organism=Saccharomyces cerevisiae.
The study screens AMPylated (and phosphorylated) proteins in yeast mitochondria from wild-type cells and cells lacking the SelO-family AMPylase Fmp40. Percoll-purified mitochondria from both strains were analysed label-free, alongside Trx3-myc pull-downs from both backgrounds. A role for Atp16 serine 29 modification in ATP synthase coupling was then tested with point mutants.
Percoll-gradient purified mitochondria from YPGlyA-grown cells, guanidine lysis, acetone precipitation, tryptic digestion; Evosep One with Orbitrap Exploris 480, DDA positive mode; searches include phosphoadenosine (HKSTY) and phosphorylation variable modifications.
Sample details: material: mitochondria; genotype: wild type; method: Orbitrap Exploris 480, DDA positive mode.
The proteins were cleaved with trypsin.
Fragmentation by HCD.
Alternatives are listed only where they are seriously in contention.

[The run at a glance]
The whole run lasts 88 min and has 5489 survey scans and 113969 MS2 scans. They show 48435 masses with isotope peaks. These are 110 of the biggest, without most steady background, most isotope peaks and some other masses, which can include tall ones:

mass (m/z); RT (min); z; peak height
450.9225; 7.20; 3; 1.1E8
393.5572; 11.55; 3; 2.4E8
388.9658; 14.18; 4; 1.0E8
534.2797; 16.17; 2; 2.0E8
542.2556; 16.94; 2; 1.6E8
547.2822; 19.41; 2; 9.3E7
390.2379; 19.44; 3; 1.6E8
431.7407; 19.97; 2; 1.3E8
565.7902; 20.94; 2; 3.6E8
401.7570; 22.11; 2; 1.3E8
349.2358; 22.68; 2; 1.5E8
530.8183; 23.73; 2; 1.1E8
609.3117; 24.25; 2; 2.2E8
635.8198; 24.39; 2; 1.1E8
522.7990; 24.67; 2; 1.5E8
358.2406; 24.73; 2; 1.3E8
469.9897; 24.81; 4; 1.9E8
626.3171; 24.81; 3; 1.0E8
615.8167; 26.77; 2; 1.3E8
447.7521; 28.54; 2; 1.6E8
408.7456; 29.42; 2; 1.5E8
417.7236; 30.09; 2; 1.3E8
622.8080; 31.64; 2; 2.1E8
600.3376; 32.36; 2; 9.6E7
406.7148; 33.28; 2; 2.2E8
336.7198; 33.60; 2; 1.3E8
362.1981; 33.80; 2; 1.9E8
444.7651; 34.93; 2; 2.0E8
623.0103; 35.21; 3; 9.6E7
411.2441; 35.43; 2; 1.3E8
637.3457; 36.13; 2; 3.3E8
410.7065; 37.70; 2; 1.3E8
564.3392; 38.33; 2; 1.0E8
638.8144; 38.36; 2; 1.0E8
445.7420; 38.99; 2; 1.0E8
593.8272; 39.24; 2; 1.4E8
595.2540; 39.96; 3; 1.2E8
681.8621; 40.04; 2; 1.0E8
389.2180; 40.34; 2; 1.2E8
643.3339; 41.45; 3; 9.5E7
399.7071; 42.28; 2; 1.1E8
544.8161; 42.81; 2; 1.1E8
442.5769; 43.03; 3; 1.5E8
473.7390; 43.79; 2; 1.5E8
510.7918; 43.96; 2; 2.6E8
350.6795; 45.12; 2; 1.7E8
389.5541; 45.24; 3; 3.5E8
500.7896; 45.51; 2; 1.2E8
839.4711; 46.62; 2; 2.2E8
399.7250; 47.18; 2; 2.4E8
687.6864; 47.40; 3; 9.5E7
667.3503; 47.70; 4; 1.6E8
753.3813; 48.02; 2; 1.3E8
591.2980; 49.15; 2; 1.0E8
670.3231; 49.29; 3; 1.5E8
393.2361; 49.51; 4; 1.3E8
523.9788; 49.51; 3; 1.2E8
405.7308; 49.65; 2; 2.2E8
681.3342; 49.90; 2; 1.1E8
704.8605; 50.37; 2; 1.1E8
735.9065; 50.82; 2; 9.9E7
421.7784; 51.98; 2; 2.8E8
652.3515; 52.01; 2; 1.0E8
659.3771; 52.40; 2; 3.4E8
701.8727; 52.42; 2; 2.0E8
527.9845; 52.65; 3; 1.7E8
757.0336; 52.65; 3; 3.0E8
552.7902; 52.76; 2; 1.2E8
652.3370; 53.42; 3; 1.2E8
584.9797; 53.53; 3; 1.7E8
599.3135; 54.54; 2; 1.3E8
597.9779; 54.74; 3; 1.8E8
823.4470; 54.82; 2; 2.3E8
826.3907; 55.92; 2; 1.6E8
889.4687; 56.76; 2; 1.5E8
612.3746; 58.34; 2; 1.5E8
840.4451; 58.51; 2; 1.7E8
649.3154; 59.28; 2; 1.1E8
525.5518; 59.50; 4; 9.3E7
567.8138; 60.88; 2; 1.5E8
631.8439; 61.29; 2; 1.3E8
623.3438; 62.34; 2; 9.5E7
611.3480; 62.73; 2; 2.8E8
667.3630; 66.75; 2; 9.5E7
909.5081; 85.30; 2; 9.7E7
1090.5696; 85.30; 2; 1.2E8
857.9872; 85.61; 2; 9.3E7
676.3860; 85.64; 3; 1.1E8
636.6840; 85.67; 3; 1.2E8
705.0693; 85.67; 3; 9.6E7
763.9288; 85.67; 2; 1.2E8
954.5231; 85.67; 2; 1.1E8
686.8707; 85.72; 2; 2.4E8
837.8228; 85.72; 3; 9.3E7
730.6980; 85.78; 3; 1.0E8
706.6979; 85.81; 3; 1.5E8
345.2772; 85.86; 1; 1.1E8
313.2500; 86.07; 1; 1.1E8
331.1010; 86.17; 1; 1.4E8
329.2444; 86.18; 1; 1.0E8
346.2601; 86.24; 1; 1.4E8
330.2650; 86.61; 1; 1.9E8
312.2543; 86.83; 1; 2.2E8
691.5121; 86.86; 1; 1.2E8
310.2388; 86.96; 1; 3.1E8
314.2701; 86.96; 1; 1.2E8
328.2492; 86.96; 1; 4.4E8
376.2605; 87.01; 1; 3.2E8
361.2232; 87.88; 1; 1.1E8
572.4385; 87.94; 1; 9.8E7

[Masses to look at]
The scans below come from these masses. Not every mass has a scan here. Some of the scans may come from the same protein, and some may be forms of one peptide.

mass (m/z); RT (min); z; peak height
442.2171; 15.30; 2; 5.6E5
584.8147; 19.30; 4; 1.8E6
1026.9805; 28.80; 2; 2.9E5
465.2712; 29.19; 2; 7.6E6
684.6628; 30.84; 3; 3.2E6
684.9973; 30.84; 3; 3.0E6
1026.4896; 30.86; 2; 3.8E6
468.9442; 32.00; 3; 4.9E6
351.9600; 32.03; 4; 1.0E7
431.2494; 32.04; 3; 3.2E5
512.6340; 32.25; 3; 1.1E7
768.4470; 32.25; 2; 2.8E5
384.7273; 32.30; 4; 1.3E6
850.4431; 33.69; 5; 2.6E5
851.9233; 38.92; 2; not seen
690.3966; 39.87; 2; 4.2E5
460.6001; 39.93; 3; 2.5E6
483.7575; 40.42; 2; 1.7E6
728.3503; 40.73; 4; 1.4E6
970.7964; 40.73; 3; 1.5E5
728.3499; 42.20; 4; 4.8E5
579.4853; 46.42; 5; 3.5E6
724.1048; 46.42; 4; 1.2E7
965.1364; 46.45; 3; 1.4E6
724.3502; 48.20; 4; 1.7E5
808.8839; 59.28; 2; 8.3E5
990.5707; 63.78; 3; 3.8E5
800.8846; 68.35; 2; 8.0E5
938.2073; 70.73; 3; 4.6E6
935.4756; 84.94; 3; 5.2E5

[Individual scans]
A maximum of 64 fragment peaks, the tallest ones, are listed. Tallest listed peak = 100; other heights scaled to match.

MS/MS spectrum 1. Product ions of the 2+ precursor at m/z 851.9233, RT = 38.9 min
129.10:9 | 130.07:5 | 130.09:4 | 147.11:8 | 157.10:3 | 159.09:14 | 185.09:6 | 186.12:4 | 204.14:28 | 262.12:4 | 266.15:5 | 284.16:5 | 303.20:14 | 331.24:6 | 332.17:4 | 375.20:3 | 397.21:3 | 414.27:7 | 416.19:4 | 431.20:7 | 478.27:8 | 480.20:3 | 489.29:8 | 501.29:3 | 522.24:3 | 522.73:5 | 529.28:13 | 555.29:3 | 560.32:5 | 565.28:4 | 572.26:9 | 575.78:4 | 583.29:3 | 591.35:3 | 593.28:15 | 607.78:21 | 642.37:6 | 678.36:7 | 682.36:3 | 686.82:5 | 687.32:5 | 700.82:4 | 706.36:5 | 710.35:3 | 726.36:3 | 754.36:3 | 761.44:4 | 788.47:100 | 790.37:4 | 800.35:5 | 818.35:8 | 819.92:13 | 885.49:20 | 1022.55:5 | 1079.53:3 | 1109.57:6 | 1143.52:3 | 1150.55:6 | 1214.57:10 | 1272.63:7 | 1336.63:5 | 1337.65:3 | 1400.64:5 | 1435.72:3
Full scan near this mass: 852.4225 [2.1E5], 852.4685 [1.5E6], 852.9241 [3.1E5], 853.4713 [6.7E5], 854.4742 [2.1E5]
Peak assignments: 147.11 [y(1)]; 204.14 [y(2)]; 303.20 [y(3)]; 489.29 [y(4)]; 560.32 [y(5)]; 885.49 [y(8)]; 1022.55 [y(9)]; 1109.57 [y(10)]; 555.29 [y(10)++]; 1272.63 [y(11)]; 710.35 [y(12)++]; 185.09 [b(2)]; 284.16 [b(3)]; 431.20 [b(4)]; 818.35 [b(7)]; 522.73 [b(9)++]; 1143.52 [b(10)]; 572.26 [b(10)++]; 1214.57 [b(11)]; 607.78 [b(11)++]; 1400.64 [b(12)]; 700.82 [b(12)++]; 129.10 [y(1)-H2O]; 130.09 [y(1)-NH3]; 186.12 [y(2)-H2O]; 642.37 [y(6)-NH3]; 266.15 [b(3)-H2O]; 754.36 [b(7)-CH4SO]; 800.35 [b(7)-H2O]; 1150.55 [b(11)-CH4SO]; 1336.63 [b(12)-CH4SO]; 157.10 [a(2)]; 819.92 [prec-CH4SO++]; 397.21 [int. PEVA]; 583.29 [int. PEVAW]; 682.36 [int. PEVAWV]; 159.09 [immonium W]
Best match: PSVM[+15.9949]YSHPEVAWVGK, confident, 99%
From: Dihydrolipoyl dehydrogenase, mitochondrial (LPD1, P09624)

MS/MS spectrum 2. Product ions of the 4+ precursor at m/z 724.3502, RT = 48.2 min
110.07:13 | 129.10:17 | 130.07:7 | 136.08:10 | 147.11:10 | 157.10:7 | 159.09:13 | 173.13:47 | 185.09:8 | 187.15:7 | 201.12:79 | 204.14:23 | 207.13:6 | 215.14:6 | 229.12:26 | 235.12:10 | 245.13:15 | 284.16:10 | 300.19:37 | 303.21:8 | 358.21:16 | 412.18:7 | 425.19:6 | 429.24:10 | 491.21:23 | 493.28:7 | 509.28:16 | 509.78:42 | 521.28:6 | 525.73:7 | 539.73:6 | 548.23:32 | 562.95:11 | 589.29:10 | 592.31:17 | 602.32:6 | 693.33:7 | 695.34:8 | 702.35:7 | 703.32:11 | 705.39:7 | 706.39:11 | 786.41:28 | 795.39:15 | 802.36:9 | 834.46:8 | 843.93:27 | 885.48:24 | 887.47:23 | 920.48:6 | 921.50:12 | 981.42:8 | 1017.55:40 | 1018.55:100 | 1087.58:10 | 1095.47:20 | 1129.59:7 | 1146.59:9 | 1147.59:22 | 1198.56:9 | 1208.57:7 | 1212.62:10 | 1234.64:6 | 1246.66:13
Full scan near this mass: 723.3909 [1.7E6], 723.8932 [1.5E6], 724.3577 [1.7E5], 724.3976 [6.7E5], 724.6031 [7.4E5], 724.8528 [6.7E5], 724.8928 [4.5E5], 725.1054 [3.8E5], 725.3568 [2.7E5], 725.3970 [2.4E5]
Against scan 1, this peptide measures about 1191.54 Da heavier. Shared peaks include scan 1's y(1), y(2), y(3) and y(8).
Peak assignments: 147.11 [y(1)]; 204.14 [y(2)]; 303.21 [y(3)]; 885.48 [y(8)]; 702.35 [y(12)++]; 795.39 [y(14)++]; 843.93 [y(15)++]; 562.95 [y(15)+++]; 589.29 [b(6)]; 703.32 [b(7)]; 235.12 [b(7)+++]; 981.42 [b(9)]; 491.21 [b(9)++]; 1095.47 [b(10)]; 548.23 [b(10)++]; 1208.57 [b(11)]; 129.10 [y(1)-H2O]; 693.33 [y(12)-H2O++]; 425.19 [b(8)-NH3++]; 539.73 [b(10)-NH3++]; 284.16 [int. PSV]; 110.07 [immonium H]; 136.08 [immonium Y]; 159.09 [immonium W]
Best match: TGHGHVNYN[+0.9840]NIPSVMYSHPEVAWVGK, leaning, 70% / TGHGHVN[+0.9840]YNNIPSVMYSHPEVAWVGK, doubtful, 15%
From: Dihydrolipoyl dehydrogenase, mitochondrial (LPD1, P09624)

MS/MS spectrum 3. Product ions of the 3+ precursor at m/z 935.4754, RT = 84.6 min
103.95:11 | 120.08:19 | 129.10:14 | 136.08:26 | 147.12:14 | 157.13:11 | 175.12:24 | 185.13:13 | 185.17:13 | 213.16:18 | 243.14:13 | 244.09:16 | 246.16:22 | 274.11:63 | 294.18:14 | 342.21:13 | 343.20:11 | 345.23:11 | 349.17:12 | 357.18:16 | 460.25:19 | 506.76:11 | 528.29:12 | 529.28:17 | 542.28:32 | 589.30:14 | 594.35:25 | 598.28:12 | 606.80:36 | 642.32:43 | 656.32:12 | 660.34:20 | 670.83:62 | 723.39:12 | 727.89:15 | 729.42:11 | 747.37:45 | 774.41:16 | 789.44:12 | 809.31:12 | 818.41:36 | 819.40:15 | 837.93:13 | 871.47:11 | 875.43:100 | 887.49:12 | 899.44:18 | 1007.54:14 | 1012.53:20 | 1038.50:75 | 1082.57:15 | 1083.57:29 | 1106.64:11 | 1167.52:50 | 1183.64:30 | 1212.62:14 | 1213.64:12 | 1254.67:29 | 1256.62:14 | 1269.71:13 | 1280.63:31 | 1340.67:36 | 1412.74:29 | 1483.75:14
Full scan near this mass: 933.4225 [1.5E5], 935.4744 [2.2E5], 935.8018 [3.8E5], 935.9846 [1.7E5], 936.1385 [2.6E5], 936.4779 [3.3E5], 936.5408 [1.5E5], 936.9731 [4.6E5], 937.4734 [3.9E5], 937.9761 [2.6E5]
Peak assignments: 175.12 [y(1)]; 246.16 [y(2)]; 345.23 [y(3)]; 460.25 [y(4)]; 589.30 [y(5)]; 660.34 [y(6)]; 747.37 [y(7)]; 818.41 [y(8)]; 875.43 [y(9)]; 1038.50 [y(10)]; 1167.52 [y(11)]; 1280.63 [y(12)]; 899.44 [b(9)]; 1012.53 [b(10)]; 1083.57 [b(11)]; 1212.62 [b(12)]; 1340.67 [b(14)]; 642.32 [y(6)-H2O]; 157.13 [int. IA-CO]; 185.13 [int. IA]; 243.14 [int. LE]; 136.08 [immonium Y]
Best match: IIGPNAGEM[+15.9949]IAEAGLALEYGASAEDVAR, fairly confident, 90%
From: Dihydrolipoyl dehydrogenase, mitochondrial (LPD1, P09624)

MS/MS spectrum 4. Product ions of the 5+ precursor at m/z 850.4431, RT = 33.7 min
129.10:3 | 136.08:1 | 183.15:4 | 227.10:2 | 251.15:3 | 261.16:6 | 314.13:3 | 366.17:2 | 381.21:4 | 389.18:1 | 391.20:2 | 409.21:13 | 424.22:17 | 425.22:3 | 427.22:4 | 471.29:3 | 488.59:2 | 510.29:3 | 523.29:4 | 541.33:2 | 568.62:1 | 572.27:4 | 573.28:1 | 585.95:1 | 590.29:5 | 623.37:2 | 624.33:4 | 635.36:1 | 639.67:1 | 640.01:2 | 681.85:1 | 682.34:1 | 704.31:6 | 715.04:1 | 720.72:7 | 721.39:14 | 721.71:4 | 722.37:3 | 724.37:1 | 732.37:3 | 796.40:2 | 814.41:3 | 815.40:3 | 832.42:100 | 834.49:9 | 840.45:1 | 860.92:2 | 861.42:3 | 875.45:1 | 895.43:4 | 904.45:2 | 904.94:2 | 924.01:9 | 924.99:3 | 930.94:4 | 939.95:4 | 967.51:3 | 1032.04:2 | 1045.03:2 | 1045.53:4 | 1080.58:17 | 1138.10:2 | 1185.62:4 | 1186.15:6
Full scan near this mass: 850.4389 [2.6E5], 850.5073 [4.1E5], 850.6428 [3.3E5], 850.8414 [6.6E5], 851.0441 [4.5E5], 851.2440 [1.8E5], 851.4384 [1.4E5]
Peak assignments: 471.29 [y(4)]; 924.01 [y(17)++]; 967.51 [y(18)++]; 1032.04 [y(19)++]; 1080.58 [y(20)++]; 720.72 [y(20)+++]; 1185.62 [y(22)++]; 251.15 [b(2)]; 366.17 [b(3)]; 635.36 [b(5)]; 681.85 [b(12)++]; 732.37 [b(13)++]; 488.59 [b(13)+++]; 796.40 [b(14)++]; 860.92 [b(15)++]; 904.45 [b(16)++]; 939.95 [b(17)++]; 1045.03 [b(19)++]; 895.43 [b(25)+++]; 129.10 [y(1)-H2O]; 930.94 [b(17)-H2O++]; 314.13 [int. PES]; 427.22 [int. IPES]; 861.42 [b(15)++ M+1]; 1045.53 [b(19)++ M+1]
Best match: LHDIRPPASNFNTQESAPIPESPANSPTRPQMAPKPNLK, fairly confident, 90%
From: Mitochondrial inner membrane i-AAA protease supercomplex subunit MGR3 (MGR3, Q04472)

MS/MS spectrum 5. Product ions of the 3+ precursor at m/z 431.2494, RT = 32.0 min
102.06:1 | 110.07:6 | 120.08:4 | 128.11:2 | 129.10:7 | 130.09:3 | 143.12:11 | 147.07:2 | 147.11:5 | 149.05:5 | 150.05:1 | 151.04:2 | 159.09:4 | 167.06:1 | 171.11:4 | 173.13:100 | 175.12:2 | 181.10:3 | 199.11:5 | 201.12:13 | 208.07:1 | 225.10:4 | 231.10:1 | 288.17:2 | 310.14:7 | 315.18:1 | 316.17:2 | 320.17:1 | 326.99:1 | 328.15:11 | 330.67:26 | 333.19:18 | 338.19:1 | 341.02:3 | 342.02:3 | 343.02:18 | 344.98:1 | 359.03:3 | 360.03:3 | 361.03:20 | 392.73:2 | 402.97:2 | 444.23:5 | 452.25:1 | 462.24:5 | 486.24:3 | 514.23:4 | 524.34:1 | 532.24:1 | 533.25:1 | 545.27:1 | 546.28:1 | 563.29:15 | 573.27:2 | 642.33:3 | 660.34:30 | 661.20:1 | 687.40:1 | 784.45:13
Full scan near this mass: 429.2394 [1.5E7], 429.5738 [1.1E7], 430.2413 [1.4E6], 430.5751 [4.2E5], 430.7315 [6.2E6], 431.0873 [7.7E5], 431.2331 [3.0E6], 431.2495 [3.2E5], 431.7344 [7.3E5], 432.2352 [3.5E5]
Peak assignments: 175.12 [y(1)]; 524.34 [y(4)]; 687.40 [y(5)]; 784.45 [y(6)]; 392.73 [y(6)++]; 171.11 [b(2)]; 143.12 [a(2)]; 110.07 [immonium H]
Best match: GIISHPYIHVR, leaning, 70%
From: Large ribosomal subunit protein uL22m (MRPL22, P53881), if the peptide is right

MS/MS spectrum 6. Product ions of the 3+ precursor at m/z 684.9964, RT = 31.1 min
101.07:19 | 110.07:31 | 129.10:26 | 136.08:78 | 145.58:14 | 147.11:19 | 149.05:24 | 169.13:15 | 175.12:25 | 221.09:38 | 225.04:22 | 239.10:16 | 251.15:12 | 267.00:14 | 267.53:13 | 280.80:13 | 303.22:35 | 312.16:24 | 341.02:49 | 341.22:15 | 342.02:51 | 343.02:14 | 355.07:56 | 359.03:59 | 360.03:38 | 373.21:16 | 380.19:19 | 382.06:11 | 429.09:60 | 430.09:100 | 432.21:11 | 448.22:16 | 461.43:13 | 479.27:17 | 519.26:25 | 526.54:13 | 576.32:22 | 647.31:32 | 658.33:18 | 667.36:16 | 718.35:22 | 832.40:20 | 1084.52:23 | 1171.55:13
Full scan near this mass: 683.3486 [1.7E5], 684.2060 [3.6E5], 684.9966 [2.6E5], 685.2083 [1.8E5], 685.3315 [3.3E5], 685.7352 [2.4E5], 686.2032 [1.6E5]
Peak assignments: 175.12 [y(1)]; 448.22 [y(4)]; 519.26 [y(5)]; 647.31 [y(6)]; 718.35 [y(7)]; 832.40 [y(8)]; 373.21 [b(4)]; 101.07 [immonium Q]; 136.08 [immonium Y]
Best match: IATSQEAIDQYNAQATGDR picked at isotope +1, fairly confident, 90%
From: Succinate dehydrogenase assembly factor 4, mitochondrial (SDH8, P38345)

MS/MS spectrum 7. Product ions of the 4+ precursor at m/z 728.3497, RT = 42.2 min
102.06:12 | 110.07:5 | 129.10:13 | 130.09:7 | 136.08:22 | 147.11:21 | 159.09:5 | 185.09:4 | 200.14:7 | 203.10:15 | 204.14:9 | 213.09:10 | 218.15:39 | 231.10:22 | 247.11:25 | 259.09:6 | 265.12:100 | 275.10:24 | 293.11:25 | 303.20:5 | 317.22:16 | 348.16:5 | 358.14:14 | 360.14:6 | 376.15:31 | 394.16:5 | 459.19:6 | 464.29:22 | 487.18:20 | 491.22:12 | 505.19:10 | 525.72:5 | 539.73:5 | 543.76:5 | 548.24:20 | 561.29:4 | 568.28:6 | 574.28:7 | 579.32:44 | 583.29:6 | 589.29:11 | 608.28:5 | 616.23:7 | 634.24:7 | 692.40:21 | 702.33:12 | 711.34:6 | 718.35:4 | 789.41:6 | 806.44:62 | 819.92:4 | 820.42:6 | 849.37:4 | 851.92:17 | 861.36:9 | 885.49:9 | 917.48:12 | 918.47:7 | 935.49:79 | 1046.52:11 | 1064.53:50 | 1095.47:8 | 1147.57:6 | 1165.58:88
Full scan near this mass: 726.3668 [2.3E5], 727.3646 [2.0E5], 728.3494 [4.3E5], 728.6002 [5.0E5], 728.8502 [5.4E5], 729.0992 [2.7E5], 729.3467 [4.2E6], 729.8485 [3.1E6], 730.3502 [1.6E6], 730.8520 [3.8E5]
Peak assignments: 147.11 [y(1)]; 204.14 [y(2)]; 303.20 [y(3)]; 885.49 [y(8)]; 851.92 [y(15)++]; 568.28 [y(15)+++]; 589.29 [b(6)]; 491.22 [b(9)++]; 1095.47 [b(10)]; 548.24 [b(10)++]; 129.10 [y(1)-H2O]; 130.09 [y(1)-NH3]; 819.92 [y(15)-CH4SO++]; 849.37 [b(8)-H2O]; 539.73 [b(10)-NH3++]; 561.29 [a(6)]; 102.06 [immonium E]; 110.07 [immonium H]; 136.08 [immonium Y]; 159.09 [immonium W]; 820.42 [y(15)-CH4SO++ M+1]
Best match: TGHGHVN[+0.9840]YNNIPSVM[+15.9949]YSHPEVAWVGK, tentative, 40% / TGHGHVNYN[+0.9840]NIPSVM[+15.9949]YSHPEVAWVGK, tentative, 40% / TGHGHVNYNN[+0.9840]IPSVM[+15.9949]YSHPEVAWVGK, doubtful, 10%
From: Dihydrolipoyl dehydrogenase, mitochondrial (LPD1, P09624)

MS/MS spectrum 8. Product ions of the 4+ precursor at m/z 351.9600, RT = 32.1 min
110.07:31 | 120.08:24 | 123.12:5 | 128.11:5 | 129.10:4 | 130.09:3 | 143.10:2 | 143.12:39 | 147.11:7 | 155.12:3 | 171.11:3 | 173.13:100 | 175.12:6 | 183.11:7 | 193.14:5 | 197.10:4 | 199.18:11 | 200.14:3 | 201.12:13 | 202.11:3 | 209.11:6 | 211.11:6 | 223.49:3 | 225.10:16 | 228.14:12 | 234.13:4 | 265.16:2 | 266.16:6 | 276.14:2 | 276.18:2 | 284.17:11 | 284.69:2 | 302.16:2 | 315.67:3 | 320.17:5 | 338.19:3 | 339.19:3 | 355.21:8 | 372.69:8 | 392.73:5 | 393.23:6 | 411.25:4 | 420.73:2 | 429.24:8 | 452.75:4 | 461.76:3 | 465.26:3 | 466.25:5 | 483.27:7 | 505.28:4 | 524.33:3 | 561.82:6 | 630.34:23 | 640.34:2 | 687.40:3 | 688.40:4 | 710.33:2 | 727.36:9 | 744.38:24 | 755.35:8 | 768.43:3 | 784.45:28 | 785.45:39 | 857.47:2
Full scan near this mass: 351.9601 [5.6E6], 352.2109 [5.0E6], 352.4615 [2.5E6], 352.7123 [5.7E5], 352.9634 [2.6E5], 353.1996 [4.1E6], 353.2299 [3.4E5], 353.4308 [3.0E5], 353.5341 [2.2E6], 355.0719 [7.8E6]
Peak assignments: 175.12 [y(1)]; 411.25 [y(3)]; 524.33 [y(4)]; 687.40 [y(5)]; 784.45 [y(6)]; 392.73 [y(6)++]; 171.11 [b(2)]; 143.12 [a(2)]; 320.17 [int. ISH-H2O]; 338.19 [int. ISH]; 110.07 [immonium H]
Best match: IGIISHPYIHVR, confident, 99%
From: Large ribosomal subunit protein uL22m (MRPL22, P53881)

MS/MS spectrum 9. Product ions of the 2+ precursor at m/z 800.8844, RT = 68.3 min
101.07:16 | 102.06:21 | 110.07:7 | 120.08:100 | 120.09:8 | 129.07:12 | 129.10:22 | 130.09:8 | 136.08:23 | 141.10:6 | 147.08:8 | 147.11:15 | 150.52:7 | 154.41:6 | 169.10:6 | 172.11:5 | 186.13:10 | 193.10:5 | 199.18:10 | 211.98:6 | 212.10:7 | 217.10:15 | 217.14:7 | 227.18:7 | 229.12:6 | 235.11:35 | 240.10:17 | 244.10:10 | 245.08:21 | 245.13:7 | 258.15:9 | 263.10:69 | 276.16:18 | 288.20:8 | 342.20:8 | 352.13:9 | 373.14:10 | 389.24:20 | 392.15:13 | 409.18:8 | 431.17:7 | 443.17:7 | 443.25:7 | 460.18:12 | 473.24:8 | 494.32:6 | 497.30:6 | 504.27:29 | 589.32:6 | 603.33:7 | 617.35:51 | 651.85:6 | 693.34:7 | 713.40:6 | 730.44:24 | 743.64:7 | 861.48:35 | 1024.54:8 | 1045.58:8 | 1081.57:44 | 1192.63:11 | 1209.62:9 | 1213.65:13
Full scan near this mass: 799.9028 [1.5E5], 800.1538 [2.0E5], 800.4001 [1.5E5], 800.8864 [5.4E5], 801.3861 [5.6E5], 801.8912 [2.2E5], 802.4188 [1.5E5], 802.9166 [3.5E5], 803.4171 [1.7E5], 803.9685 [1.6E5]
Peak assignments: 147.11 [y(1)]; 276.16 [y(2)]; 389.24 [y(3)]; 504.27 [y(4)]; 617.35 [y(5)]; 730.44 [y(6)]; 861.48 [y(7)]; 1024.54 [y(8)]; 1081.57 [y(9)]; 1209.62 [y(10)]; 263.10 [b(2)]; 392.15 [b(3)]; 129.10 [y(1)-H2O]; 130.09 [y(1)-NH3]; 258.15 [y(2)-H2O]; 235.11 [a(2)]; 199.18 [int. IL-CO]; 227.18 [int. IL]; 245.08 [int. DE]; 342.20 [int. ILD]; 352.13 [int. GYM]; 473.24 [int. MILD]; 101.07 [immonium Q]; 102.06 [immonium E]; 120.08 [immonium F]; 136.08 [immonium Y]
Best match: FDEQGYMILDLEK, confident, 99%
From: Mitochondrial inner membrane i-AAA protease supercomplex subunit MGR3 (MGR3, Q04472)

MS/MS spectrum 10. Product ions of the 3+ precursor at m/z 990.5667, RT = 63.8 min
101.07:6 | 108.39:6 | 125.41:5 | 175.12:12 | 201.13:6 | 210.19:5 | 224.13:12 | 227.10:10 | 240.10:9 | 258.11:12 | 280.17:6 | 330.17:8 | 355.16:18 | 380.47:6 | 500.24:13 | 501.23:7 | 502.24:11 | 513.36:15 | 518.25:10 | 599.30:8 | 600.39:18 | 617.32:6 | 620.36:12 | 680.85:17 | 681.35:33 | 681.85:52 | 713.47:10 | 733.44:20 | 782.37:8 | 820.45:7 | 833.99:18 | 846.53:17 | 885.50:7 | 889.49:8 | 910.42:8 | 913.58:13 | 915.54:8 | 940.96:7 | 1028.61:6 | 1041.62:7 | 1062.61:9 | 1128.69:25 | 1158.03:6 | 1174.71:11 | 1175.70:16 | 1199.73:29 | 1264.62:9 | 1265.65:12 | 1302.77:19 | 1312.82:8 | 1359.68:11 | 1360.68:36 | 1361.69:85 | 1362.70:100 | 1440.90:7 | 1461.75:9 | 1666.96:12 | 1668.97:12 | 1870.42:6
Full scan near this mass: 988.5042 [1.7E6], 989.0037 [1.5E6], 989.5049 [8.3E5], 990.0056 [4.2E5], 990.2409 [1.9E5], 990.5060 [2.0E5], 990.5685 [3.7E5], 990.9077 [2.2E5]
Peak assignments: 175.12 [y(1)]; 513.36 [y(4)]; 600.39 [y(5)]; 713.47 [y(6)]; 913.58 [y(8)]; 1128.69 [y(10)]; 1199.73 [y(11)]; 1312.82 [y(12)]; 1666.96 [y(15)]; 833.99 [y(15)++]; 620.36 [b(5)]; 733.44 [b(6)]; 846.53 [b(7)]; 1174.71 [b(10)]; 1302.77 [b(11)]; 885.50 [b(15)++]; 889.49 [y(16)-NH3++]; 915.54 [b(8)-H2O]; 1028.61 [b(9)-H2O]; 820.45 [b(14)-NH3++]; 355.16 [int. QPE]; 101.07 [immonium Q]; 1175.70 [b(10) M+1]
Best match: LLQQHIISLQQPEQLASQSLLSPLKR picked at isotope +1, tentative, 50% / LLQQHIISLQQ[+0.9840]PEQLASQSLLSPLKR, doubtful, 35% / LLQQHIISLQ[+0.9840]QPEQLASQSLLSPLKR, doubtful, 5%
From: Large ribosomal subunit protein uL22m (MRPL22, P53881)

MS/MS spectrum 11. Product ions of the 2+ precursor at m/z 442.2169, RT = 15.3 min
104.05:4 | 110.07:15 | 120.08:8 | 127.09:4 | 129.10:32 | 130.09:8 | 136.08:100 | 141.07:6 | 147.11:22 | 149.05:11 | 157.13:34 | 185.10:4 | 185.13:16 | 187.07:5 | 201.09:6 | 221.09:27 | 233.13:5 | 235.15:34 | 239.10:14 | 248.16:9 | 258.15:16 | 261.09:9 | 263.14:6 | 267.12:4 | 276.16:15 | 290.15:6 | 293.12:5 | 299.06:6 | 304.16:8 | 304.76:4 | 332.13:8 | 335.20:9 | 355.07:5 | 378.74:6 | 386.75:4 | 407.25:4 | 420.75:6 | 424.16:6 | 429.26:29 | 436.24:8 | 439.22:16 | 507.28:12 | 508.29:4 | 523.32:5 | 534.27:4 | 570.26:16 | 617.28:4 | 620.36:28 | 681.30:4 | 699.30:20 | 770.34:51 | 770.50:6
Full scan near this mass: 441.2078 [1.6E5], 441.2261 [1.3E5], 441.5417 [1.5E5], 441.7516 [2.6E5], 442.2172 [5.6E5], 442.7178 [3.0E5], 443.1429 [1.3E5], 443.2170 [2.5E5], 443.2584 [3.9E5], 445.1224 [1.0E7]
Peak assignments: 147.11 [y(1)]; 276.16 [y(2)]; 439.22 [y(3)]; 570.26 [y(4)]; 699.30 [y(5)]; 770.34 [y(6)]; 185.13 [b(2)]; 129.10 [y(1)-H2O]; 130.09 [y(1)-NH3]; 258.15 [y(2)-H2O]; 681.30 [y(5)-H2O]; 157.13 [a(2)]; 201.09 [int. AE]; 261.09 [int. EM]; 332.13 [int. AEM]; 424.16 [int. EMY]; 104.05 [immonium M]; 136.08 [immonium Y]
Best match: IAEMYEK, confident, 99%
From: Mitochondrial inner membrane i-AAA protease supercomplex subunit MGR3 (MGR3, Q04472)
Apparently also in the isolation window: YVIATSTK (2+, m/z 441.75): 248.16 [y(2)]; 263.14 [b(2)]; 335.20 [y(3)]; 436.24 [y(4)]; 507.28 [y(5)]; 620.36 [y(6)]

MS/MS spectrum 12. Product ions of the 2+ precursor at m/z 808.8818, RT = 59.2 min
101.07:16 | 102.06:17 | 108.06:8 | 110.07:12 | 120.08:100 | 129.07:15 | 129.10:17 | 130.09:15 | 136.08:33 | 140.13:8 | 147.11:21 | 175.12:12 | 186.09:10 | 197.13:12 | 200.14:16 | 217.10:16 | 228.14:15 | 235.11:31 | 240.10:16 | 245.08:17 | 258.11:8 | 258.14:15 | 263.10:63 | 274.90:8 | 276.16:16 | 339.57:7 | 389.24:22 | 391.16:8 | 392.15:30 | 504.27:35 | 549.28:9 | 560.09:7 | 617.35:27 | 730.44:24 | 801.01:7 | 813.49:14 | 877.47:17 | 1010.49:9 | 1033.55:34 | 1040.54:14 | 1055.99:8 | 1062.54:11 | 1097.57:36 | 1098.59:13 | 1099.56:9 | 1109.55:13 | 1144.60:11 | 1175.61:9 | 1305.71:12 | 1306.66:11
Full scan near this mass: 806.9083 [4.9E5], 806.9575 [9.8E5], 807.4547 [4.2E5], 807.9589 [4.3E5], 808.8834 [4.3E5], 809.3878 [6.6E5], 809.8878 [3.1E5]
Relative to scan 9, the neutral mass is about 15.99 Da heavier. The peaks in common include scan 9's b(2), b(3), y(1), y(2), y(3), y(4), y(5) and y(6). Shifted by that mass: scan 9's y(7) to 877.47, y(8) to 1040.54, y(9) to 1097.57.
Peak assignments: 147.11 [y(1)]; 276.16 [y(2)]; 389.24 [y(3)]; 504.27 [y(4)]; 617.35 [y(5)]; 730.44 [y(6)]; 877.47 [y(7)]; 1040.54 [y(8)]; 1097.57 [y(9)]; 549.28 [y(9)++]; 263.10 [b(2)]; 392.15 [b(3)]; 129.10 [y(1)-H2O]; 130.09 [y(1)-NH3]; 258.14 [y(2)-H2O]; 235.11 [a(2)]; 186.09 [int. QG]; 240.10 [int. EQ-H2O]; 245.08 [int. DE]; 258.11 [int. EQ]; 101.07 [immonium Q]; 102.06 [immonium E]; 120.08 [immonium F]; 136.08 [immonium Y]
Best match: FDEQGYM[+15.9949]ILDLEK, confident, 99%
From: Mitochondrial inner membrane i-AAA protease supercomplex subunit MGR3 (MGR3, Q04472)

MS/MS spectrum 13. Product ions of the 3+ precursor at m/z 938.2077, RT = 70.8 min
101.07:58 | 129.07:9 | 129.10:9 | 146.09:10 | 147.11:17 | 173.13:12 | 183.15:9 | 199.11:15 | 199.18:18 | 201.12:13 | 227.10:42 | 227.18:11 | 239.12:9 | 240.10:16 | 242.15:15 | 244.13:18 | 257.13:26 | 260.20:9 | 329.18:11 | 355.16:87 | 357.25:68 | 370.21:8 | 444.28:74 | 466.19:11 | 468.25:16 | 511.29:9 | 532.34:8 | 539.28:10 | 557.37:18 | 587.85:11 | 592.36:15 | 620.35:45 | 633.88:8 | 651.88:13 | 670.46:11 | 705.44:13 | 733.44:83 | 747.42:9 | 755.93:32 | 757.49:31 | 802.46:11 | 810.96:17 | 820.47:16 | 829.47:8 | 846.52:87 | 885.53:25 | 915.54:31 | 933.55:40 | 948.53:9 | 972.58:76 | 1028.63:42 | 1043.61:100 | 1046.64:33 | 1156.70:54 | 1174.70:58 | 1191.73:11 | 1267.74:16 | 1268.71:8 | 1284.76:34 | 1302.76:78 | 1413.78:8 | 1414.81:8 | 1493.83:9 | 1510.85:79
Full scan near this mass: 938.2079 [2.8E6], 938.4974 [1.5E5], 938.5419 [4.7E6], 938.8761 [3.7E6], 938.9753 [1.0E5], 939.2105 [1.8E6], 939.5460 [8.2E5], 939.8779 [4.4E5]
Peak assignments: 147.11 [y(1)]; 260.20 [y(2)]; 357.25 [y(3)]; 444.28 [y(4)]; 557.37 [y(5)]; 757.49 [y(7)]; 972.58 [y(9)]; 1043.61 [y(10)]; 1156.70 [y(11)]; 1284.76 [y(12)]; 1510.85 [y(14)]; 755.93 [y(14)++]; 227.18 [b(2)]; 620.35 [b(5)]; 733.44 [b(6)]; 846.52 [b(7)]; 933.55 [b(8)]; 1046.64 [b(9)]; 1174.70 [b(10)]; 587.85 [b(10)++]; 1302.76 [b(11)]; 651.88 [b(11)++]; 129.10 [y(1)-H2O]; 1267.74 [y(12)-NH3]; 633.88 [y(12)-H2O++]; 1493.83 [y(14)-NH3]; 747.42 [y(14)-NH3++]; 810.96 [y(15)-H2O++]; 915.54 [b(8)-H2O]; 1028.63 [b(9)-H2O]; 199.18 [a(2)]; 592.36 [a(5)]; 705.44 [a(6)]; 173.13 [int. IS-CO]; 199.11 [int. PE-CO]; 201.12 [int. IS]; 227.10 [int. PE]; 242.15 [int. LQ]; 257.13 [int. QQ]; 329.18 [int. SLQ]; 355.16 [int. QPE]; 370.21 [int. LQQ]; 468.25 [int. PEQL]; 101.07 [immonium Q]
Best match: LLQQHIISLQQPEQLASQSLLSPLK, confident, 99%
From: Large ribosomal subunit protein uL22m (MRPL22, P53881)

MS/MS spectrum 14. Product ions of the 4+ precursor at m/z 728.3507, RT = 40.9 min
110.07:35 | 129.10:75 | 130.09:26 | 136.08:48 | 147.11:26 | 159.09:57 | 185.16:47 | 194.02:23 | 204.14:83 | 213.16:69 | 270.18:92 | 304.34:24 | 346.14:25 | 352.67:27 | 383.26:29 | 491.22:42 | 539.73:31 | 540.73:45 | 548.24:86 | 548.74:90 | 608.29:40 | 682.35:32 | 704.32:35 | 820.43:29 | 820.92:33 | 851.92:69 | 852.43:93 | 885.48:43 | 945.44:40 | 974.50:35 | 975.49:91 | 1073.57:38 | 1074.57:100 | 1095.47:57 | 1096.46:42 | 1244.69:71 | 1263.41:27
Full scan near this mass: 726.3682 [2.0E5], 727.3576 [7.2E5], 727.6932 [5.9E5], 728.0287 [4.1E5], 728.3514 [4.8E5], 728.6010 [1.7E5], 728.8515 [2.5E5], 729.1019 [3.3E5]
Against scan 1, this peptide measures about 1207.54 Da heavier. Recurring here: scan 1's y(1), y(2) and y(8).
Peak assignments: 147.11 [y(1)]; 204.14 [y(2)]; 885.48 [y(8)]; 851.92 [y(15)++]; 704.32 [b(7)]; 352.67 [b(7)++]; 491.22 [b(9)++]; 1095.47 [b(10)]; 548.24 [b(10)++]; 129.10 [y(1)-H2O]; 130.09 [y(1)-NH3]; 539.73 [b(10)-NH3++]; 110.07 [immonium H]; 136.08 [immonium Y]; 159.09 [immonium W]; 548.74 [b(10)++ M+1]
Best match: TGHGHVN[+0.9840]YNNIPSVM[+15.9949]YSHPEVAWVGK, leaning, 80%
From: Dihydrolipoyl dehydrogenase, mitochondrial (LPD1, P09624), if the peptide is right

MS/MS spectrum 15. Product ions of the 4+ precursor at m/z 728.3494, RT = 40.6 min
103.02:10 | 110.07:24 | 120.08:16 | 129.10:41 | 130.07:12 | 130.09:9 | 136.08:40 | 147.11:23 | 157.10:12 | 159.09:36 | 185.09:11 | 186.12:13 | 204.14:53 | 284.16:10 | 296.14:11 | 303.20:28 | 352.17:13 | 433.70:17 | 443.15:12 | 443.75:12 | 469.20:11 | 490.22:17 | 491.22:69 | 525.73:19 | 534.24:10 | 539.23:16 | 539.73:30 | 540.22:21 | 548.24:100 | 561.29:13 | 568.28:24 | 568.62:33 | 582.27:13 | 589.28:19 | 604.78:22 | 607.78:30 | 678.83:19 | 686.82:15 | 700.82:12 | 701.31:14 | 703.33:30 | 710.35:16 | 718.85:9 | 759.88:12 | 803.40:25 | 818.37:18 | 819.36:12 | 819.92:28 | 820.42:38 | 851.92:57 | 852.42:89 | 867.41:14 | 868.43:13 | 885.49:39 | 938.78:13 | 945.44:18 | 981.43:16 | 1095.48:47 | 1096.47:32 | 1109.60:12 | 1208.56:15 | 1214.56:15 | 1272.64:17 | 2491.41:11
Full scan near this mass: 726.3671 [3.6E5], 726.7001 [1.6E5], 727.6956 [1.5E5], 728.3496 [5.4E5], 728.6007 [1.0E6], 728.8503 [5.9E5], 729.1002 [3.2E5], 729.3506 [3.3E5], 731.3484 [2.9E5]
Relative to scan 1, this peptide measures about 1207.54 Da heavier. The peaks in common include that scan's y(1), y(2), y(3), y(8), y(11) and y(12)++.
Peak assignments: 147.11 [y(1)]; 204.14 [y(2)]; 303.20 [y(3)]; 885.49 [y(8)]; 1272.64 [y(11)]; 710.35 [y(12)++]; 759.88 [y(13)++]; 803.40 [y(14)++]; 851.92 [y(15)++]; 568.28 [y(15)+++]; 296.14 [b(3)]; 490.22 [b(5)]; 589.28 [b(6)]; 703.33 [b(7)]; 352.17 [b(7)++]; 433.70 [b(8)++]; 981.43 [b(9)]; 491.22 [b(9)++]; 1095.48 [b(10)]; 548.24 [b(10)++]; 1208.56 [b(11)]; 604.78 [b(11)++]; 129.10 [y(1)-H2O]; 130.09 [y(1)-NH3]; 186.12 [y(2)-H2O]; 819.92 [y(15)-CH4SO++]; 539.23 [b(10)-H2O++]; 539.73 [b(10)-NH3++]; 561.29 [a(6)]; 157.10 [int. VG]; 185.09 [int. PS]; 284.16 [int. PSV]; 110.07 [immonium H]; 136.08 [immonium Y]; 159.09 [immonium W]; 568.62 [y(15)+++ M+1]; 820.42 [y(15)-CH4SO++ M+1]; 852.42 [y(15)++ M+1]
Best match: TGHGHVNYN[+0.9840]NIPSVM[+15.9949]YSHPEVAWVGK, confident, 98%
From: Dihydrolipoyl dehydrogenase, mitochondrial (LPD1, P09624)

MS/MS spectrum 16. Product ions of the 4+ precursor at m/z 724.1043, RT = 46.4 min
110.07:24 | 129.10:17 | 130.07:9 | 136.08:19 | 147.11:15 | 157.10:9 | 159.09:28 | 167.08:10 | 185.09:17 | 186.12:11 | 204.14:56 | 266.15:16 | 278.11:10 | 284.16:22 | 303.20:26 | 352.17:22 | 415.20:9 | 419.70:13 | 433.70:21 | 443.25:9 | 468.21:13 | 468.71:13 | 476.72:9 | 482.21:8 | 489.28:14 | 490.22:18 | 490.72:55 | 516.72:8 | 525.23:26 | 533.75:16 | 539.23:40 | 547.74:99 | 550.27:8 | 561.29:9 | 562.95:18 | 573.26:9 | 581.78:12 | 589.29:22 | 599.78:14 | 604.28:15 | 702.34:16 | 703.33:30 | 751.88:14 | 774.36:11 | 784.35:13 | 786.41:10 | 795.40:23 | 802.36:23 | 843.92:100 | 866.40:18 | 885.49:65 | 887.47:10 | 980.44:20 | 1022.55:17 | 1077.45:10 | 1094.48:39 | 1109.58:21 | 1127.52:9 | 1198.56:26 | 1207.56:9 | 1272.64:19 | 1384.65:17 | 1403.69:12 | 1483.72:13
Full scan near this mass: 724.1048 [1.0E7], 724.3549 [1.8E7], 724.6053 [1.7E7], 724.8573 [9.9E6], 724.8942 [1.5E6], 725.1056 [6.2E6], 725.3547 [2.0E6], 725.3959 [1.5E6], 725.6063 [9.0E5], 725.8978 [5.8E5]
Relative to scan 15, this peptide measures about 16.98 Da lighter. The peaks in common include scan 15's b(7), b(7)++, b(8)++, y(1), y(2), y(3), y(8) and y(11).
Peak assignments: 147.11 [y(1)]; 204.14 [y(2)]; 303.20 [y(3)]; 489.28 [y(4)]; 885.49 [y(8)]; 443.25 [y(8)++]; 1022.55 [y(9)]; 1109.58 [y(10)]; 1272.64 [y(11)]; 1403.69 [y(12)]; 702.34 [y(12)++]; 751.88 [y(13)++]; 795.40 [y(14)++]; 843.92 [y(15)++]; 562.95 [y(15)+++]; 490.22 [b(5)]; 589.29 [b(6)]; 703.33 [b(7)]; 352.17 [b(7)++]; 866.40 [b(8)]; 433.70 [b(8)++]; 980.44 [b(9)]; 490.72 [b(9)++]; 1094.48 [b(10)]; 547.74 [b(10)++]; 1207.56 [b(11)]; 604.28 [b(11)++]; 129.10 [y(1)-H2O]; 186.12 [y(2)-H2O]; 482.21 [b(9)-NH3++]; 1077.45 [b(10)-NH3]; 539.23 [b(10)-NH3++]; 561.29 [a(6)]; 157.10 [int. VG]; 167.08 [int. PS-H2O]; 185.09 [int. PS]; 266.15 [int. PSV-H2O]; 278.11 [int. NY]; 284.16 [int. PSV]; 415.20 [int. PSVM]; 110.07 [immonium H]; 136.08 [immonium Y]; 159.09 [immonium W]
Best match: TGHGHVNYNNIPSVMYSHPEVAWVGK, confident, 99%
From: Dihydrolipoyl dehydrogenase, mitochondrial (LPD1, P09624)

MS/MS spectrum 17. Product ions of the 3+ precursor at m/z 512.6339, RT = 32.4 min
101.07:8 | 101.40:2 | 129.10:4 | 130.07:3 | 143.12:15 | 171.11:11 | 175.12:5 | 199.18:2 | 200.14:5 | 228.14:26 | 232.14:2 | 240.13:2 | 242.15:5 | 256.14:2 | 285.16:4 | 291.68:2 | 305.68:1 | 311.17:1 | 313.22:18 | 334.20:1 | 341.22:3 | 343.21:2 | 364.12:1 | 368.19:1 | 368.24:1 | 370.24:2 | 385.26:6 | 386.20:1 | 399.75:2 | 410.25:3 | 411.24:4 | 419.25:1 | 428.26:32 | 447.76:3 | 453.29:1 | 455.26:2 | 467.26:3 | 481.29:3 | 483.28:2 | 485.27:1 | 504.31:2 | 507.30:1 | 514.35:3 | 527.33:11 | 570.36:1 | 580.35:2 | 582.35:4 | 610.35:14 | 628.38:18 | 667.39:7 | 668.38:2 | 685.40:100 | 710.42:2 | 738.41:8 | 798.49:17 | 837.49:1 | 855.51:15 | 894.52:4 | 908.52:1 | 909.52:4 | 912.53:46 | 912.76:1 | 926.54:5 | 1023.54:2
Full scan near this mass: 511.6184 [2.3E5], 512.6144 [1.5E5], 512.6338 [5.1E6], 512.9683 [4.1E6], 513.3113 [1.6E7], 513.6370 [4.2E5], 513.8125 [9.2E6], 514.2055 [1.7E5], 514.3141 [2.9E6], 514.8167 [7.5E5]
Peak assignments: 175.12 [y(1)]; 385.26 [y(3)]; 628.38 [y(5)]; 685.40 [y(6)]; 343.21 [y(6)++]; 798.49 [y(7)]; 399.75 [y(7)++]; 926.54 [y(8)]; 256.14 [b(4)++]; 610.35 [b(5)]; 305.68 [b(5)++]; 738.41 [b(6)]; 908.52 [b(8)]; 1023.54 [b(9)]; 667.39 [y(6)-H2O]; 668.38 [y(6)-NH3]; 334.20 [y(6)-H2O++]; 909.52 [y(8)-NH3]; 455.26 [y(8)-NH3++]; 504.31 [y(9)-H2O++]; 582.35 [a(5)]; 710.42 [a(6)]; 143.12 [int. LG-CO]; 171.11 [int. LG]; 200.14 [int. VQ-CO]; 228.14 [int. VQ]; 341.22 [int. VQL]; 101.07 [immonium Q]
Best match: RAPWVQLGDKPIR, confident, 99%
From: Large ribosomal subunit protein uL22m (MRPL22, P53881)

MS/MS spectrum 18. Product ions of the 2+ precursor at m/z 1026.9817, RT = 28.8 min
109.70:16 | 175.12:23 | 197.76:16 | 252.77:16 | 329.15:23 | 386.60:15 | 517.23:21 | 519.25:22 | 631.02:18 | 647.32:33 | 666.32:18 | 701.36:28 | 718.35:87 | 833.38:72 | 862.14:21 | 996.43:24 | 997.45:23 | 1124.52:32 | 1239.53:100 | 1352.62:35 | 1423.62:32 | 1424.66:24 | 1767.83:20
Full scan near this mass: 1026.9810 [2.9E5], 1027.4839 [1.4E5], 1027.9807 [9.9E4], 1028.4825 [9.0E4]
Peak assignments: 175.12 [y(1)]; 519.25 [y(5)]; 647.32 [y(6)]; 718.35 [y(7)]; 833.38 [y(8)]; 996.43 [y(9)]; 1124.52 [y(10)]; 1239.53 [y(11)]; 1352.62 [y(12)]; 1423.62 [y(13)]; 701.36 [b(7)]; 329.15 [int. QEA]
Best match: IATSQEAIDQYN[+0.9840]AQATGDR, confident, 99%
From: Succinate dehydrogenase assembly factor 4, mitochondrial (SDH8, P38345)

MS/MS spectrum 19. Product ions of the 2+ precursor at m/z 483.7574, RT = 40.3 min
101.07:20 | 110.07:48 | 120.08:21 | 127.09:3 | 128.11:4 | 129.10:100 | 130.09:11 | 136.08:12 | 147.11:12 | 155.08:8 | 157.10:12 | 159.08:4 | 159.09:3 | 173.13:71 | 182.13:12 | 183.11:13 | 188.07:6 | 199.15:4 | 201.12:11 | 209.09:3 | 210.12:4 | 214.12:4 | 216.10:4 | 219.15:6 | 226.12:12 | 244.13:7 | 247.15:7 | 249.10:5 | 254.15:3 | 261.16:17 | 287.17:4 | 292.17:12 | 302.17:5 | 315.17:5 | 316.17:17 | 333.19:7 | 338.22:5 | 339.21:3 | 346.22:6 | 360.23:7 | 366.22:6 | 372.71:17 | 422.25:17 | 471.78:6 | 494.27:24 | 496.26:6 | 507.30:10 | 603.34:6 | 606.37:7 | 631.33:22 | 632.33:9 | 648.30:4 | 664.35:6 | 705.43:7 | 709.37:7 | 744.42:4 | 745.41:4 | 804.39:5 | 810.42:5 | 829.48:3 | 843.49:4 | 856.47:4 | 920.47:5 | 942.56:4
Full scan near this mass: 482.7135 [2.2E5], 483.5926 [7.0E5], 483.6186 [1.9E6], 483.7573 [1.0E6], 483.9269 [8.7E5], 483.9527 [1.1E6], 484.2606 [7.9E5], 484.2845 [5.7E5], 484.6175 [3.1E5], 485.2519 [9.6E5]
Peak assignments: 333.19 [y(2)]; 496.26 [y(3)]; 709.37 [y(6)]; 810.42 [y(7)]; 157.10 [b(2)]; 315.17 [b(4)]; 316.17 [y(2)-NH3]; 372.71 [b(8)-H2O++]; 129.10 [a(2)]; 287.17 [a(4)]; 214.12 [int. GGV]; 216.10 [int. TGG]; 136.08 [immonium Y]; 159.09 [immonium W]
Best match: GVTGGVYKW, confident, 99%
From: Large ribosomal subunit protein uL22m (MRPL22, P53881)

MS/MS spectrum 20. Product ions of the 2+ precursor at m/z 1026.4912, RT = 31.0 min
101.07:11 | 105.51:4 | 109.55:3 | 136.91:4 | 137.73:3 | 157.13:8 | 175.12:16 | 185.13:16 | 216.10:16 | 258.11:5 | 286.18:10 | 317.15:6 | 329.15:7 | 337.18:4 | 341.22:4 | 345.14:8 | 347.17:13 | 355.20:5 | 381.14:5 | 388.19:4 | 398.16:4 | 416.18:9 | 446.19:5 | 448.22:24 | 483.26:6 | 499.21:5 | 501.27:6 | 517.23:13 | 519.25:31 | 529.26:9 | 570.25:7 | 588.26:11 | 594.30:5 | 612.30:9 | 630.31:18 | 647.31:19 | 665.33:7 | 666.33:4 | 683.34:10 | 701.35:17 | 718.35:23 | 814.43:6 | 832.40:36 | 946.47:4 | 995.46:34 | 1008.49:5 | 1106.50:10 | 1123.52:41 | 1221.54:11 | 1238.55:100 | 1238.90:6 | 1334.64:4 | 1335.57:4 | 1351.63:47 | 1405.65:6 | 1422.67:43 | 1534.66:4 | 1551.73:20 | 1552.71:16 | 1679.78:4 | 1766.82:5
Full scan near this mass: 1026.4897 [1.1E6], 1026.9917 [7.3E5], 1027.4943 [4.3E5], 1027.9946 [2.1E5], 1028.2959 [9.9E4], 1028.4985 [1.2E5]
Compared with scan 18, the neutral mass is about 0.98 Da lighter. The peaks in common include that scan's b(7), y(1), y(5), y(6) and y(7). Moved by the same mass: that scan's y(8) to 832.40, y(9) to 995.46, y(10) to 1123.52, y(11) to 1238.55, y(12) to 1351.63.
Peak assignments: 175.12 [y(1)]; 347.17 [y(3)]; 448.22 [y(4)]; 519.25 [y(5)]; 647.31 [y(6)]; 718.35 [y(7)]; 832.40 [y(8)]; 995.46 [y(9)]; 1123.52 [y(10)]; 1238.55 [y(11)]; 1351.63 [y(12)]; 1422.67 [y(13)]; 1551.73 [y(14)]; 1679.78 [y(15)]; 1766.82 [y(16)]; 185.13 [b(2)]; 286.18 [b(3)]; 501.27 [b(5)]; 630.31 [b(6)]; 701.35 [b(7)]; 814.43 [b(8)]; 1334.64 [b(12)]; 1405.65 [b(13)]; 1106.50 [y(10)-NH3]; 1221.54 [y(11)-NH3]; 1534.66 [y(14)-NH3]; 355.20 [b(4)-H2O]; 483.26 [b(5)-H2O]; 612.30 [b(6)-H2O]; 683.34 [b(7)-H2O]; 157.13 [a(2)]; 216.10 [int. SQ]; 258.11 [int. QE]; 317.15 [int. TSQ]; 329.15 [int. QEA]; 345.14 [int. SQE]; 416.18 [int. SQEA]; 446.19 [int. TSQE]; 101.07 [immonium Q]
Best match: IATSQEAIDQYNAQATGDR, confident, 99%
From: Succinate dehydrogenase assembly factor 4, mitochondrial (SDH8, P38345)

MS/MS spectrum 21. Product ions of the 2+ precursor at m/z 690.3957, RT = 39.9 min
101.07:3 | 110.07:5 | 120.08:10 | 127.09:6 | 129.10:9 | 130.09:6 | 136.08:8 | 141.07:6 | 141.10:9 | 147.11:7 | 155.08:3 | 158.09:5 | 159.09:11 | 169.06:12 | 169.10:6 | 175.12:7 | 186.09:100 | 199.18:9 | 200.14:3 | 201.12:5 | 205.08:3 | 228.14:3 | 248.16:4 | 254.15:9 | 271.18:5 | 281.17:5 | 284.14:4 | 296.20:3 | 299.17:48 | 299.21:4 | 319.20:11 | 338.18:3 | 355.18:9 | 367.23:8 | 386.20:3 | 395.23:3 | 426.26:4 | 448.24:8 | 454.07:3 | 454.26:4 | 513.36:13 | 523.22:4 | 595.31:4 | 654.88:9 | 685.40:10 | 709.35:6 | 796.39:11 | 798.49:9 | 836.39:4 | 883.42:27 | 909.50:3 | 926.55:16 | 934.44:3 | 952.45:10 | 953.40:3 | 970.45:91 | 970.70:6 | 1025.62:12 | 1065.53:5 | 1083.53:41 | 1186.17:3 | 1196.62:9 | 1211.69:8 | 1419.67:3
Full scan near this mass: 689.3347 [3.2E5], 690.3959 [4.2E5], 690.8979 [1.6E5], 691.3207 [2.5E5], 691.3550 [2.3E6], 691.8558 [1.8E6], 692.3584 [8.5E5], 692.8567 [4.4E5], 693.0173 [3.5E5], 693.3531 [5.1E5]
Compared with scan 17, this peptide measures about 156.10 Da lighter. The peaks in common include scan 17's y(1), y(6), y(7) and y(8).
Peak assignments: 175.12 [y(1)]; 513.36 [y(4)]; 685.40 [y(6)]; 798.49 [y(7)]; 926.55 [y(8)]; 1025.62 [y(9)]; 1211.69 [y(10)]; 654.88 [y(11)++]; 169.10 [b(2)]; 355.18 [b(3)]; 158.09 [y(1)-NH3]; 271.18 [y(2)-NH3]; 909.50 [y(8)-NH3]; 141.10 [a(2)]; 101.07 [immonium Q]; 159.09 [immonium W]
Best match: APWVQLGDKPIR, confident, 99%
From: Large ribosomal subunit protein uL22m (MRPL22, P53881)
Apparently also in the isolation window: ANLLSSSNFEATK (2+, m/z 691.35): 147.11 [y(1)]; 186.09 [b(2)]; 248.16 [y(2)]; 299.17 [b(3)]; 319.20 [y(3)]; 448.24 [y(4)]; 595.31 [y(5)]; 709.35 [y(6)]; 883.42 [y(8)]; 970.45 [y(9)]; 1083.53 [y(10)]; 1196.62 [y(11)]

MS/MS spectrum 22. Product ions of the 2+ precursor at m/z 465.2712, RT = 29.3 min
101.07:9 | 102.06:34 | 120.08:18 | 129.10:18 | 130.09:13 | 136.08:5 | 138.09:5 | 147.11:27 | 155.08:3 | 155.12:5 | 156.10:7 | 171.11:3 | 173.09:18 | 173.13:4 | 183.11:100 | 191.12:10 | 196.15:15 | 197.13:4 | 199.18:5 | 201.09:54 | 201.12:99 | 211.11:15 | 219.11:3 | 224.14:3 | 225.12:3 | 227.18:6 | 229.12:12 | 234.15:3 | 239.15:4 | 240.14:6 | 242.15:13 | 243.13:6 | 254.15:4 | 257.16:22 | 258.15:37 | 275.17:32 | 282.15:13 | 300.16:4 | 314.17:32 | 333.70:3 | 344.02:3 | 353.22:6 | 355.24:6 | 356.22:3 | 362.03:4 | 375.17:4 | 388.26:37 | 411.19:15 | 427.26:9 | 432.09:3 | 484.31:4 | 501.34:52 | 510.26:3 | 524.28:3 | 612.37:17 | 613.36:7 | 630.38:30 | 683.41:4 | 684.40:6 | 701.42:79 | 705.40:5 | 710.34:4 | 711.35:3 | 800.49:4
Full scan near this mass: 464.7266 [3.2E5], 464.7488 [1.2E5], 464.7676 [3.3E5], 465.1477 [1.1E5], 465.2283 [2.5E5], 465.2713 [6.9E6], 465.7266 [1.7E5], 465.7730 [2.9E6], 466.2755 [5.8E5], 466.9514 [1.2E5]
Peak assignments: 147.11 [y(1)]; 275.17 [y(2)]; 388.26 [y(3)]; 501.34 [y(4)]; 630.38 [y(5)]; 701.42 [y(6)]; 800.49 [y(7)]; 229.12 [b(2)]; 300.16 [b(3)]; 129.10 [y(1)-H2O]; 130.09 [y(1)-NH3]; 257.16 [y(2)-H2O]; 258.15 [y(2)-NH3]; 484.31 [y(4)-NH3]; 612.37 [y(5)-H2O]; 613.36 [y(5)-NH3]; 683.41 [y(6)-H2O]; 684.40 [y(6)-NH3]; 211.11 [b(2)-H2O]; 282.15 [b(3)-H2O]; 411.19 [b(4)-H2O]; 524.28 [b(5)-H2O]; 102.06 [a(1)]; 201.12 [a(2)]; 171.11 [int. VA]; 173.09 [int. AE-CO]; 199.18 [int. LL-CO]; 201.09 [int. AE]; 225.12 [int. EL-H2O]; 227.18 [int. LL]; 242.15 [int. LQ]; 243.13 [int. EL]; 314.17 [int. AEL]; 355.24 [int. LLQ]; 427.26 [int. AELL]; 101.07 [immonium Q]
Best match: EVAELLQK, confident, 99%
From: Large ribosomal subunit protein uL22m (MRPL22, P53881)

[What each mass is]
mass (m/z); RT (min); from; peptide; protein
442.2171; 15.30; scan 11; IAEMYEK; MGR3
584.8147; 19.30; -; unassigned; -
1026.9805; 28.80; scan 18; IATSQEAIDQYN[+0.9840]AQATGDR; SDH8
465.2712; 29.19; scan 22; EVAELLQK; MRPL22
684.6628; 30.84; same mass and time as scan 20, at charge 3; IATSQEAIDQYNAQATGDR; SDH8
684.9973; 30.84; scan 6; IATSQEAIDQYNAQATGDR picked at isotope +1; SDH8
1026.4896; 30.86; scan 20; IATSQEAIDQYNAQATGDR; SDH8
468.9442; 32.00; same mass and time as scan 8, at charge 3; IGIISHPYIHVR; MRPL22
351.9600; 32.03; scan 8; IGIISHPYIHVR; MRPL22
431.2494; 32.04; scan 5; GIISHPYIHVR (uncertain); MRPL22, if the peptide is right
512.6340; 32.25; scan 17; RAPWVQLGDKPIR; MRPL22
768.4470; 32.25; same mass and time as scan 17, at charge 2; RAPWVQLGDKPIR; MRPL22
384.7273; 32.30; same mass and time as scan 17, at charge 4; RAPWVQLGDKPIR; MRPL22
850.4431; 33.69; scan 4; LHDIRPPASNFNTQESAPIPESPANSPTRPQMAPKPNLK; MGR3
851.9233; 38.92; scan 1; PSVM[+15.9949]YSHPEVAWVGK; LPD1
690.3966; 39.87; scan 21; APWVQLGDKPIR; MRPL22
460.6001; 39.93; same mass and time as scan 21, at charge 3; APWVQLGDKPIR; MRPL22
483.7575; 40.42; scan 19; GVTGGVYKW; MRPL22
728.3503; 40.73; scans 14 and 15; TGHGHVNYN[+0.9840]NIPSVM[+15.9949]YSHPEVAWVGK; LPD1
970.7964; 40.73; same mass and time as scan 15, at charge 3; TGHGHVNYN[+0.9840]NIPSVM[+15.9949]YSHPEVAWVGK; LPD1
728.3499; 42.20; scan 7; TGHGHVN[+0.9840]YNNIPSVM[+15.9949]YSHPEVAWVGK (site uncertain); LPD1
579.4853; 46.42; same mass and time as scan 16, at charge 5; TGHGHVNYNNIPSVMYSHPEVAWVGK; LPD1
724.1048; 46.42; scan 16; TGHGHVNYNNIPSVMYSHPEVAWVGK; LPD1
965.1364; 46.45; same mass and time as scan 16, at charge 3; TGHGHVNYNNIPSVMYSHPEVAWVGK; LPD1
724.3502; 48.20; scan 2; TGHGHVNYN[+0.9840]NIPSVMYSHPEVAWVGK (site uncertain); LPD1
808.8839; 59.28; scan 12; FDEQGYM[+15.9949]ILDLEK; MGR3
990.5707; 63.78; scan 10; LLQQHIISLQQPEQLASQSLLSPLKR picked at isotope +1 (uncertain); MRPL22
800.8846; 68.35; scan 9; FDEQGYMILDLEK; MGR3
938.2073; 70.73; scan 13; LLQQHIISLQQPEQLASQSLLSPLK; MRPL22
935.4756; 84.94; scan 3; IIGPNAGEM[+15.9949]IAEAGLALEYGASAEDVAR; LPD1

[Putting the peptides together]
- Scans 1, 2, 3, 7, 15 and 16: 3 peptides of Dihydrolipoyl dehydrogenase, mitochondrial (LPD1, P09624). These scans cover residues 370-395 and 446-473 of its 499 residues. Scan 14 may belong here too.
- Scans 4, 9, 11 and 12: 3 peptides of Mitochondrial inner membrane i-AAA protease supercomplex subunit MGR3 (MGR3, Q04472). These scans cover residues 35-73, 160-166 and 281-293 of its 501 residues.
- Scans 8, 10, 13, 17, 19, 21 and 22: 7 peptides of Large ribosomal subunit protein uL22m (MRPL22, P53881). These scans cover residues 93-118, 206-213, 253-264 and 288-309 of its 309 residues. Scan 5 may belong here too.